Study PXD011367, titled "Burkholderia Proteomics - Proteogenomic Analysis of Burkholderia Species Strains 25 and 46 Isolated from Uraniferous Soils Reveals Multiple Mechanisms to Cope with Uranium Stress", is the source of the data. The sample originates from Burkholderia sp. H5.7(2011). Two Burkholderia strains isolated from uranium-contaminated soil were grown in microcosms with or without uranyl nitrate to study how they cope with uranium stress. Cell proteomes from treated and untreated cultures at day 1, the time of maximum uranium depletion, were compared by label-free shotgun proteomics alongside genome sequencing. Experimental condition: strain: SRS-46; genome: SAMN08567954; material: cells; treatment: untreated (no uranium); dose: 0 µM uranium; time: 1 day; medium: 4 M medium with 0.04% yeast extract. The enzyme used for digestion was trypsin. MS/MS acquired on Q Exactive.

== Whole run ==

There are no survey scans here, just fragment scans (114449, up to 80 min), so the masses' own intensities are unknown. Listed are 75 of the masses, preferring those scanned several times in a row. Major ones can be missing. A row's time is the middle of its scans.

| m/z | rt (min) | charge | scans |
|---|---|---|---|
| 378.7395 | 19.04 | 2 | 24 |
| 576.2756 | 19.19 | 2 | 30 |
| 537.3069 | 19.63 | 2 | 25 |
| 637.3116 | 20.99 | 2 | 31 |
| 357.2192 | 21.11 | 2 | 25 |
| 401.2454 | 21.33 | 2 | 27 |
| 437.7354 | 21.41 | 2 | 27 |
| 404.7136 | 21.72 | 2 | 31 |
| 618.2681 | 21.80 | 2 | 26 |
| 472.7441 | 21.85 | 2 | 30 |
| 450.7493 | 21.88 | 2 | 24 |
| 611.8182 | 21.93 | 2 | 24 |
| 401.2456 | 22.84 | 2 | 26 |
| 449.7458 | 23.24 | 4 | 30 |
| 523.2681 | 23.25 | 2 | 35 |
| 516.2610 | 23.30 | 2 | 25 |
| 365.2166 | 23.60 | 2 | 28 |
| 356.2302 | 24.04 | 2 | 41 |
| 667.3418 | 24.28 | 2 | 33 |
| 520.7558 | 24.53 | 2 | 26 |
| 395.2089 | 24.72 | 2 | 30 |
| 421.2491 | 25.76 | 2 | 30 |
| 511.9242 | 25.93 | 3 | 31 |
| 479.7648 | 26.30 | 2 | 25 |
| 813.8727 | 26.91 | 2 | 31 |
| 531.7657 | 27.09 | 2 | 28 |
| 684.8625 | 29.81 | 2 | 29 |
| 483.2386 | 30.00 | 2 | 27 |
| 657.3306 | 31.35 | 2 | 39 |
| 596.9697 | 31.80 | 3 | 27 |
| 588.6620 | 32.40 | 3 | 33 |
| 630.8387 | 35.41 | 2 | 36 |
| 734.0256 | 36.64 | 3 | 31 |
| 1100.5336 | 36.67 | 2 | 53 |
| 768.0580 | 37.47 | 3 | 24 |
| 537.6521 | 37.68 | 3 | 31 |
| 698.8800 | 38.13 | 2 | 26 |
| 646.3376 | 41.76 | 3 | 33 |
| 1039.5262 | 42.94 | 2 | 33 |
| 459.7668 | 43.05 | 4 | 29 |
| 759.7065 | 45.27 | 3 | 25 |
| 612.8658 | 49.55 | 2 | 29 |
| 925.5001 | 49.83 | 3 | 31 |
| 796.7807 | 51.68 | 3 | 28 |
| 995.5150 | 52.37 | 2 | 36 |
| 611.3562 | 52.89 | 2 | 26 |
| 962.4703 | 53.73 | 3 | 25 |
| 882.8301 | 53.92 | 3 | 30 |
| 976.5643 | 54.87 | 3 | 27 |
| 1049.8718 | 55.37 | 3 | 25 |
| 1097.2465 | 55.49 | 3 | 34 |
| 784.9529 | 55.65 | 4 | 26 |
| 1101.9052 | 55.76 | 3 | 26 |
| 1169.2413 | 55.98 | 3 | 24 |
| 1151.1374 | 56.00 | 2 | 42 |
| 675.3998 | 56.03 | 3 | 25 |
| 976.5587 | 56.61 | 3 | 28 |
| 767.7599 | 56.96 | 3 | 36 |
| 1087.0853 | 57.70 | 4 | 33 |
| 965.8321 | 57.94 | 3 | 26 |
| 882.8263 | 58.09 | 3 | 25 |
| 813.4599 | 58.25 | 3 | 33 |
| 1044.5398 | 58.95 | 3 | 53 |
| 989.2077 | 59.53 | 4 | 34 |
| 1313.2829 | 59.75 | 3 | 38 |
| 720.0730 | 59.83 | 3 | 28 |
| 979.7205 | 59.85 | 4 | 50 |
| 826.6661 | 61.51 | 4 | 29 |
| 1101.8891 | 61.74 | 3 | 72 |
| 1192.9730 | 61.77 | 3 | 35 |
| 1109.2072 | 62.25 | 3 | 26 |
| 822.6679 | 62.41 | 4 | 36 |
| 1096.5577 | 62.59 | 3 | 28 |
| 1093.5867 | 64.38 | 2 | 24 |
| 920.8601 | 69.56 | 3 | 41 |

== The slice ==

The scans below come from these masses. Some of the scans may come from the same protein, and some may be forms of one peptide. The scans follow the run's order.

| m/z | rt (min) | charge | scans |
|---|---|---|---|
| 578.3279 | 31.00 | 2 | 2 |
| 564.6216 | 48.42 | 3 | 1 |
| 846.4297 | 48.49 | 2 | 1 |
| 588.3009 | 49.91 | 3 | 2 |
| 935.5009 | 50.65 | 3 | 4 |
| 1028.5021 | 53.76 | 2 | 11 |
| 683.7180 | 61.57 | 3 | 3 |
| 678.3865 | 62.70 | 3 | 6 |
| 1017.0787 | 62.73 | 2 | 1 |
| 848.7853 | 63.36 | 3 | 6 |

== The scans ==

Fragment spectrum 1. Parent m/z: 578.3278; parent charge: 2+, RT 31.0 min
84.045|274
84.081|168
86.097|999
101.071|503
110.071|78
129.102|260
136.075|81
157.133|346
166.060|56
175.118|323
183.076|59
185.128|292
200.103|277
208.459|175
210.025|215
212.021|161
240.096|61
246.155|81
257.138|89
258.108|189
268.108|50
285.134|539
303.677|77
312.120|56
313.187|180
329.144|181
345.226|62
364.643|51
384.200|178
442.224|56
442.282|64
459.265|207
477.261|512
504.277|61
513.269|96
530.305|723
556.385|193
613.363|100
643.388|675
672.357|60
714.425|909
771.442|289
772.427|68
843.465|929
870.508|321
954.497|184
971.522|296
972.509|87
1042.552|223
Labelled peaks: {"immonium E-H2O": 84.05, "immonium L/I": 86.10, "immonium Q": 101.07, "a2": 157.13, "y1": 175.12, "b2": 185.13, "int AQ": 200.10, "int QE-H2O": 240.10, "y2": 246.16, "y5-NH3^2+": 257.14, "int QE": 258.11, "b3": 313.19, "int AQE": 329.14, "y3": 345.23, "b4": 442.22, "y4": 459.27, "y9-H2O^2+": 477.26, "b5": 513.27, "y5": 530.31, "y6": 643.39, "y7": 714.43, "y8": 843.47, "y9-NH3": 954.50, "y9": 971.52, "y10": 1042.55}
Matches: {"IAQEALANVAR": "almost certain, 99%"}

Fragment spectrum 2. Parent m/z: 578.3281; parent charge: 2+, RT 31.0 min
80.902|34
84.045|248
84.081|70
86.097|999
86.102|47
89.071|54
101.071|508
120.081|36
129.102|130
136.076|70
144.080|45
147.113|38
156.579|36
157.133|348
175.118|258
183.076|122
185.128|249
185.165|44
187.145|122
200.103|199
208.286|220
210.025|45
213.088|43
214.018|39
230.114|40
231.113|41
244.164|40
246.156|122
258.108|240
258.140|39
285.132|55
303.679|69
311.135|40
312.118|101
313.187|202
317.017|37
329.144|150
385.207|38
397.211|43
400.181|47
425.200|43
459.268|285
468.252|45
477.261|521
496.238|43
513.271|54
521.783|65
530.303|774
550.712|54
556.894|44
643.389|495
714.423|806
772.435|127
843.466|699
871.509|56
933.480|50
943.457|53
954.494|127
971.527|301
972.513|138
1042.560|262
The same precursor as scan 1 and at about the same time. The peaks in common include that scan's y2, y4, y5, y6, y7, y8, y9 and y10.
Labelled peaks: {"immonium E-H2O": 84.05, "immonium L/I": 86.10, "immonium Q": 101.07, "a2": 157.13, "y1": 175.12, "b2": 185.13, "int AQ": 200.10, "int QE-CO": 230.11, "y2": 246.16, "int QE": 258.11, "int AQE-H2O": 311.14, "b3": 313.19, "int AQE": 329.14, "int EALA": 385.21, "int AQEA": 400.18, "b4-NH3": 425.20, "y4": 459.27, "y9-H2O^2+": 477.26, "b5-NH3": 496.24, "b5": 513.27, "y10^2+": 521.78, "y5": 530.30, "y6": 643.39, "y7": 714.42, "y8": 843.47, "y9-NH3": 954.49, "y9": 971.53, "y10": 1042.56}
Matches: {"IAQEALANVAR": "almost certain, 99%"}

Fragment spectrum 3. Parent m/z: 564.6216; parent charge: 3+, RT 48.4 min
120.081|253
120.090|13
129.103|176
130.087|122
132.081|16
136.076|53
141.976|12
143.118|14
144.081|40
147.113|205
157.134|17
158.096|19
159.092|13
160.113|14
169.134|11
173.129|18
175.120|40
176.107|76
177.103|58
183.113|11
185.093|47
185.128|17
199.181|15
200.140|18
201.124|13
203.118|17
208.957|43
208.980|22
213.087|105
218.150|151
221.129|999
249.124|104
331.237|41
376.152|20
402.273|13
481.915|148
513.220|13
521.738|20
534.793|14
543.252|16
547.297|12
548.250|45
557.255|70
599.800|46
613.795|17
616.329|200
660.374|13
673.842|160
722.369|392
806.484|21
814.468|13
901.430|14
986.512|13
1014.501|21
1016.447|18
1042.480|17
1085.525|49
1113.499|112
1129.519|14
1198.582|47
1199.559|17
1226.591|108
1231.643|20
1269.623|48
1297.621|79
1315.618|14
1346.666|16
Labelled peaks: {"immonium F": 120.08, "y1-H2O": 129.10, "y1-NH3": 130.09, "immonium Y": 136.08, "y1": 147.11, "int AL-CO": 157.13, "int PD-CO": 185.09, "int AL": 185.13, "y2-H2O": 200.14, "y2-NH3": 201.12, "int PD": 213.09, "y2": 218.15, "a2": 221.13, "b2": 249.12, "y3": 331.24, "int PDY": 376.15, "y4": 402.27, "y12^3+": 481.92, "b8-NH3^2+": 513.22, "b8^2+": 521.74, "y9^2+": 534.79, "y10^2+": 616.33, "y11^2+": 673.84, "y12^2+": 722.37, "y7": 806.48, "b8": 1042.48, "y10": 1231.64, "y11": 1346.67}
Matches: {"TFPDYFDRFTALAK": "almost certain, 99%"}

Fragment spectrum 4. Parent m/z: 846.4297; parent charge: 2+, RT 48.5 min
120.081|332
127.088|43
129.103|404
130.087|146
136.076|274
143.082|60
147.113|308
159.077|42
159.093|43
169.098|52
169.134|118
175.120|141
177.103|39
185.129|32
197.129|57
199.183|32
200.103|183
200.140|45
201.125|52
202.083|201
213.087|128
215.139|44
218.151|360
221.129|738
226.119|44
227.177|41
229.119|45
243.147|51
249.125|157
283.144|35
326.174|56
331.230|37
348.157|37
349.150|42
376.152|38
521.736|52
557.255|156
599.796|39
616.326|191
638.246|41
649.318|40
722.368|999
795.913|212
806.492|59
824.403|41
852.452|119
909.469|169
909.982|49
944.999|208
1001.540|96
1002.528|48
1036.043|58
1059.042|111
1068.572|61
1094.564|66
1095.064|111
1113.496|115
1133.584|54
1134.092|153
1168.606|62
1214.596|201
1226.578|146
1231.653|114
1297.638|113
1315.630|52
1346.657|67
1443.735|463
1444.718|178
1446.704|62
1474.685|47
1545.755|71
Same neutral mass as scan 3, in a different charge state and at about the same time. Shared peaks include that scan's y1, y2, y3, y7, y10, y10^2+, y11 and y12^2+.
Labelled peaks: {"immonium F": 120.08, "y1-H2O": 129.10, "y1-NH3": 130.09, "immonium Y": 136.08, "y1": 147.11, "int AL": 185.13, "y2-H2O": 200.14, "y2-NH3": 201.13, "int PD": 213.09, "y2": 218.15, "a2": 221.13, "b2": 249.13, "y3": 331.23, "int PDY": 376.15, "b8^2+": 521.74, "y10^2+": 616.33, "int PDYFD": 638.25, "y12^2+": 722.37, "y13^2+": 795.91, "y7": 806.49, "y9": 1068.57, "y10": 1231.65, "y11": 1346.66, "y12": 1443.74, "a12": 1446.70, "b12": 1474.69, "b13": 1545.76}
Matches: {"TFPDYFDRFTALAK": "almost certain, 99%"}

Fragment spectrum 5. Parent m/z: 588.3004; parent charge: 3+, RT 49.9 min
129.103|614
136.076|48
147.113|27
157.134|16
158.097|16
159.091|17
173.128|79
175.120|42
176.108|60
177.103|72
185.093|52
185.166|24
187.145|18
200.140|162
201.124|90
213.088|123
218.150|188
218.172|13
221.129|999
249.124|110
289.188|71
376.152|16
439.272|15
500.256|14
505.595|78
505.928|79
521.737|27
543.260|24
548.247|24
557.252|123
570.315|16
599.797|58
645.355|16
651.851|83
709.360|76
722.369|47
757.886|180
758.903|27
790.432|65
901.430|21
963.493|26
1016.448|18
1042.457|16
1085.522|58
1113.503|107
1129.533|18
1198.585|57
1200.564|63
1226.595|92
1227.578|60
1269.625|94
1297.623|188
Against scan 4, the neutral mass is about 71.03 Da heavier. The peaks in common include that scan's b2 and b8^2+. Shifted by that mass, divided by the ion's charge: scan 4's y1 to 218.15 (y2 here), y2 to 289.19 (y3 here), y10^2+ to 651.85 (y11^2+ here), y12^2+ to 757.89 (y13^2+ here).
Labelled peaks: {"immonium Y": 136.08, "int PD-CO": 185.09, "y2-H2O": 200.14, "y2-NH3": 201.12, "int PD": 213.09, "y2": 218.15, "a2": 221.13, "b2": 249.12, "y3": 289.19, "int PDY": 376.15, "y8^2+": 439.27, "y13^3+": 505.60, "y13^3+ iso1": 505.93, "b8^2+": 521.74, "y10^2+": 570.32, "y11^2+": 651.85, "y12^2+": 709.36, "y13^2+": 757.89, "b8": 1042.46}
Matches: {"TFPDYFDRFTALAKA": "almost certain, 99%"}

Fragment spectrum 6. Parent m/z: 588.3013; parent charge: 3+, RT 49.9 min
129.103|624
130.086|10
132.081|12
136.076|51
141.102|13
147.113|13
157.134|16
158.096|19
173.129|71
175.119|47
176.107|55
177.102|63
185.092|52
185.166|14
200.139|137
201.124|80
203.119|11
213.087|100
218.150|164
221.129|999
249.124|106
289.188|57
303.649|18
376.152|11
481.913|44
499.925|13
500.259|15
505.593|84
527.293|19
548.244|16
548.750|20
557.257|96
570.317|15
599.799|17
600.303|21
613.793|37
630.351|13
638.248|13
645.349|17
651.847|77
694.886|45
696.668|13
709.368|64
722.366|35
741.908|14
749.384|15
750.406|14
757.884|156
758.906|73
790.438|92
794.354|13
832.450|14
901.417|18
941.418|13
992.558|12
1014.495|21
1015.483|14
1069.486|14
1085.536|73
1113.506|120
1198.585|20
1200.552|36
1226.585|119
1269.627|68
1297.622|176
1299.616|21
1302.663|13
Same precursor as scan 5 and at about the same time. The peaks in common include scan 5's b2, y2, y3, y10^2+, y11^2+, y12^2+, y13^2+ and y13^3+.
Labelled peaks: {"immonium Y": 136.08, "y2-H2O": 200.14, "y2-NH3": 201.12, "y2": 218.15, "a2": 221.13, "b2": 249.12, "y3": 289.19, "int PDY": 376.15, "y13^3+": 505.59, "y10^2+": 570.32, "int PDYFD": 638.25, "y11^2+": 651.85, "y12^2+": 709.37, "y13-NH3^2+": 749.38, "y13^2+": 757.88, "int PDYFDR": 794.35, "y9": 992.56}
Matches: {"TFPDYFDRFTALAKA": "almost certain, 99%"}

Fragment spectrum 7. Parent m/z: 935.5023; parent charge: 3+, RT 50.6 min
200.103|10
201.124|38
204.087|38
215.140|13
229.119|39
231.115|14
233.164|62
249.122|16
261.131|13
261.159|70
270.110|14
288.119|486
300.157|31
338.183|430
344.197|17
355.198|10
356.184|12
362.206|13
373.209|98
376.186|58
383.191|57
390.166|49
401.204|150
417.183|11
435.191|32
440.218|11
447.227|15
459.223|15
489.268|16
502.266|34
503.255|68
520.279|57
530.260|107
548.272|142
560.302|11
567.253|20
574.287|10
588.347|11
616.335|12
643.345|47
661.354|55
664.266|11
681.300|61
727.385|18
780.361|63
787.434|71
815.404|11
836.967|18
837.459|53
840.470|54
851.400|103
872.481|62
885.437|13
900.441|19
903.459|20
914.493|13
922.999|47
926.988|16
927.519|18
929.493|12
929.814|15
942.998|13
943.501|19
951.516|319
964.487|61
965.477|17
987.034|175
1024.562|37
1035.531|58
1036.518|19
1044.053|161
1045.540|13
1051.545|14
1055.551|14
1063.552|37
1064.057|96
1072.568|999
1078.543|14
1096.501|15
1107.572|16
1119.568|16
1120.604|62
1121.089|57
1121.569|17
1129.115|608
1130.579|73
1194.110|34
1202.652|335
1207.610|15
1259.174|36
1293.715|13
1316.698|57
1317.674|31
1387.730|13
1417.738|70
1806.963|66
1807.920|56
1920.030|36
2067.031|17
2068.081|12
Labelled peaks: {"int DL-CO": 201.12, "int LT": 215.14, "int DL": 229.12, "int LF-CO": 233.16, "int LF": 261.16, "b3-H2O": 270.11, "b3": 288.12, "int ADL": 300.16, "y2": 338.18, "a4": 373.21, "int DLF": 376.19, "b4-H2O": 383.19, "b4": 401.20, "int ADLF": 447.23, "int DLFL": 489.27, "a5": 520.28, "b5-H2O": 530.26, "b5": 548.27, "y5": 567.25, "b6-H2O": 643.35, "b6": 661.35, "y6-NH3": 664.27, "y6": 681.30, "y7": 780.36, "y15^2+": 787.43, "b8-NH3": 815.40, "y16^2+": 836.97, "y8": 851.40, "y17^2+": 872.48, "b9": 903.46, "y18-NH3^2+": 914.49, "y18^2+": 923.00, "parent-H2O^3+": 929.49, "parent-NH3^3+": 929.81, "y19-NH3^2+": 943.00, "y19-NH3^2+ iso1": 943.50, "y19^2+": 951.52, "y9": 964.49, "y20^2+": 987.03, "y10": 1035.53, "y21^2+": 1044.05, "y22-H2O^2+": 1063.55, "y22-NH3^2+": 1064.06, "y22^2+": 1072.57, "y23-NH3^2+": 1120.60, "y23^2+": 1129.12, "y24^2+": 1202.65, "y12": 1207.61, "y25^2+": 1259.17, "y26^2+": 1316.70, "b14": 1387.73, "y14": 1417.74}
Matches: {"TADLFLGNAGTAVRPLTAALAVNGGDYR": "almost certain, 99%"}

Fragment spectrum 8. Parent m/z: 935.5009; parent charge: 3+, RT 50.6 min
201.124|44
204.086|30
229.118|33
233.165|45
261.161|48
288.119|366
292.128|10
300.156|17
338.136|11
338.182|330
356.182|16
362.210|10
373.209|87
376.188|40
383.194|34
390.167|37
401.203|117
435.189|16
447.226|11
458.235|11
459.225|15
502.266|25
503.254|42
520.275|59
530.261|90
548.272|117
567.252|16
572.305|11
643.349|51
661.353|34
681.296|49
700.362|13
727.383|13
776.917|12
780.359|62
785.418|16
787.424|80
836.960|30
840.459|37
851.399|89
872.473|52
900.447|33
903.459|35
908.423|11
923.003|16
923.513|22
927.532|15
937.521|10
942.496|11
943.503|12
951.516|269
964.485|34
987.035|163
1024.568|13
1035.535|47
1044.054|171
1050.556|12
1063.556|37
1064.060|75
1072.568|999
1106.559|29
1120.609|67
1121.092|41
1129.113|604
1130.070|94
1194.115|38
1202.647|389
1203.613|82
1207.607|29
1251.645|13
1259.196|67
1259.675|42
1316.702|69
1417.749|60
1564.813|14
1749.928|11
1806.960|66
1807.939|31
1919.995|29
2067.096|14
Same precursor as scan 7 and at about the same time. The peaks in common include scan 7's y19^2+, y20^2+, y21^2+, y22^2+, y23^2+, y24^2+, y25^2+ and y26^2+.
Labelled peaks: {"int DL-CO": 201.12, "int DL": 229.12, "int LF-CO": 233.17, "int LF": 261.16, "b3": 288.12, "int ADL": 300.16, "y2": 338.18, "a4": 373.21, "int DLF": 376.19, "b4-H2O": 383.19, "b4": 401.20, "int ADLF": 447.23, "a5": 520.28, "b5-H2O": 530.26, "b5": 548.27, "y5": 567.25, "b6-H2O": 643.35, "b6": 661.35, "y6": 681.30, "b7-H2O": 700.36, "y7": 780.36, "y15^2+": 787.42, "y16^2+": 836.96, "y8": 851.40, "y17^2+": 872.47, "b9": 903.46, "y18^2+": 923.00, "y18^2+ iso1": 923.51, "y19^2+": 951.52, "y9": 964.49, "y20^2+": 987.04, "y21^2+": 1044.05, "y22-H2O^2+": 1063.56, "y22-NH3^2+": 1064.06, "y22^2+": 1072.57, "y11": 1106.56, "y23^2+": 1129.11, "y24-NH3^2+": 1194.12, "y24^2+": 1202.65, "y12": 1207.61, "y25^2+": 1259.20, "y26^2+": 1316.70, "y14": 1417.75}
Matches: {"TADLFLGNAGTAVRPLTAALAVNGGDYR": "almost certain, 99%"}

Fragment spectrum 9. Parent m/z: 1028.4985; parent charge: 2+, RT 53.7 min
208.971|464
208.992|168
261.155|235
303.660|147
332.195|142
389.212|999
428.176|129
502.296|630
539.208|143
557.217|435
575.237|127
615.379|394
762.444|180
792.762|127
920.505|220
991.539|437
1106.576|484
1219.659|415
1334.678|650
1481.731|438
Labelled peaks: no assignments
Matches: none found

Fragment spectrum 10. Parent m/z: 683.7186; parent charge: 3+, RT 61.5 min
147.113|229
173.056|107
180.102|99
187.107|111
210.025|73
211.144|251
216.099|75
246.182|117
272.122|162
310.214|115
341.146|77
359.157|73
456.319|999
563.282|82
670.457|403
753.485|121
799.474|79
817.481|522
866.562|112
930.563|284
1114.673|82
Labelled peaks: {"y1": 147.11, "b2": 173.06, "int VS": 187.11, "int LP": 211.14, "int SQ": 216.10, "y2": 246.18, "b3": 272.12, "int PLV": 310.21, "b4-H2O": 341.15, "b4": 359.16, "y4": 456.32, "y6": 670.46, "y7-CH4SO": 753.49, "y7-H2O": 799.47, "y7": 817.48, "y8": 930.56, "y10": 1114.67}
Matches: {"GDVSSQFLTALLM[+15.9949]TLPLVK": "almost certain, 99%"}

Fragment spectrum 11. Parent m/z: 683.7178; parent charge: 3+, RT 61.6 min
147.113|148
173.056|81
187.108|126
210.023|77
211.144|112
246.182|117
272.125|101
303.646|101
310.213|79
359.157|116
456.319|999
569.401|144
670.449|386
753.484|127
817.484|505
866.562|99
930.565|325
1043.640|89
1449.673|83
The same precursor as scan 10 and at about the same time. The peaks in common include that scan's b3, b4, y1, y2, y4, y6, y7 and y8.
Labelled peaks: {"y1": 147.11, "b2": 173.06, "int VS": 187.11, "int LP": 211.14, "y2": 246.18, "b3": 272.13, "int PLV": 310.21, "b4": 359.16, "y4": 456.32, "y5": 569.40, "y6": 670.45, "y7-CH4SO": 753.48, "y7": 817.48, "y8": 930.57}
Matches: {"GDVSSQFLTALLM[+15.9949]TLPLVK": "almost certain, 99%"}

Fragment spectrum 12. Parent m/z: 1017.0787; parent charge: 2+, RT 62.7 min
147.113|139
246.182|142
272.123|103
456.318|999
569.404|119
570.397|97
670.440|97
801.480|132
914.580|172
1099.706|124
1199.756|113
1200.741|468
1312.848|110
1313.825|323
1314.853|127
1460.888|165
Against scan 11, this peptide measures about 15.99 Da lighter. Shared peaks include scan 11's b3, y1, y2, y4, y5 and y6. Shifted by that mass: scan 11's y7 to 801.48, y8 to 914.58.
Labelled peaks: {"y1": 147.11, "y2": 246.18, "b3": 272.12, "y4": 456.32, "y5": 569.40, "y6": 670.44, "y7": 801.48, "y8": 914.58, "y11": 1199.76, "y12": 1312.85}
Matches: {"GDVSSQFLTALLMTLPLVK": "almost certain, 99%"}

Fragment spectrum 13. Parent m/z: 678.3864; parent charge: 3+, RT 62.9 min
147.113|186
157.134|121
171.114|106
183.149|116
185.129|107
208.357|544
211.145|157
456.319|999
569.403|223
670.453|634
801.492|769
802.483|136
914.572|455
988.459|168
The same neutral mass as scan 12, at another charge and at about the same time. The peaks in common include that scan's y1, y4, y5, y6, y7 and y8.
Labelled peaks: {"y1": 147.11, "int AL-CO": 157.13, "int LP-CO": 183.15, "int AL": 185.13, "int LP": 211.15, "y4": 456.32, "y5": 569.40, "y6": 670.45, "y7": 801.49, "y8": 914.57}
Matches: {"GDVSSQFLTALLMTLPLVK": "highly likely, 90%"}

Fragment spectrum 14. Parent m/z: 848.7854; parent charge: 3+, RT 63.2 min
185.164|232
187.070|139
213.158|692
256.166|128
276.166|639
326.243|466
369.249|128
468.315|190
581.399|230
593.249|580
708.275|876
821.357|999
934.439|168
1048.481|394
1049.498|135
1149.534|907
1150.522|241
Labelled peaks: {"a2": 185.16, "int EG": 187.07, "b2": 213.16, "int LAA": 256.17, "y2": 276.17, "b3": 326.24, "int LLAA": 369.25, "b6": 581.40, "y5": 593.25, "y6": 708.28, "y7": 821.36, "y8": 934.44, "y9": 1048.48, "y10": 1149.53}
Matches: {"VLLLAALAEGETTITNLLDSDDTR": "highly likely, 90%"}

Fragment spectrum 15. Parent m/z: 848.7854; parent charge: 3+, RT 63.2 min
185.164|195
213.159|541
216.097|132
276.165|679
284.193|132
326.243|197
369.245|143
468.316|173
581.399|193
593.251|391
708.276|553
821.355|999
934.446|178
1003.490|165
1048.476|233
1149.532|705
The same precursor as scan 14 and at about the same time. The peaks in common include that scan's b6, y2, y5, y6, y7, y8, y9 and y10.
Labelled peaks: {"a2": 185.16, "b2": 213.16, "int TN": 216.10, "y2": 276.17, "b3": 326.24, "int LLAA": 369.25, "b6": 581.40, "y5": 593.25, "y6": 708.28, "y7": 821.36, "y8": 934.45, "y9": 1048.48, "y10": 1149.53}
Matches: {"VLLLAALAEGETTITNLLDSDDTR": "highly likely, 90%"}

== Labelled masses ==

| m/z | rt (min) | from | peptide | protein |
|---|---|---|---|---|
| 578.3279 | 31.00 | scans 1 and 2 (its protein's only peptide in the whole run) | IAQEALANVAR | histidine kinase (A0AAQ0FFZ9) (rests on one peptide) |
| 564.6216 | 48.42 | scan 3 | TFPDYFDRFTALAK | aroA |
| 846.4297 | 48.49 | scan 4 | TFPDYFDRFTALAK | aroA |
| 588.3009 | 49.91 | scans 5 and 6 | TFPDYFDRFTALAKA | aroA |
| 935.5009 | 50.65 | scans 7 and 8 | TADLFLGNAGTAVRPLTAALAVNGGDYR | aroA |
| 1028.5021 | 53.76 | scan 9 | unassigned | - |
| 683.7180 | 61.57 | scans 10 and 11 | GDVSSQFLTALLM[+15.9949]TLPLVK | aroA |
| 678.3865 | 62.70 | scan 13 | GDVSSQFLTALLMTLPLVK | aroA |
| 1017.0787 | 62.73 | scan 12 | GDVSSQFLTALLMTLPLVK | aroA |
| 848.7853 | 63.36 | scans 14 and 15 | VLLLAALAEGETTITNLLDSDDTR | aroA |

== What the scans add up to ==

- Scans 3, 4, 5, 6, 7, 8, 10, 11, 12, 13, 14 and 15: 5 peptides of 3-phosphoshikimate 1-carboxyvinyltransferase (aroA, A0A1R1J4E2, Burkholderia ubonensis). These scans cover residues 28-51, 84-111, 165-183 and 420-434 of its 434 residues.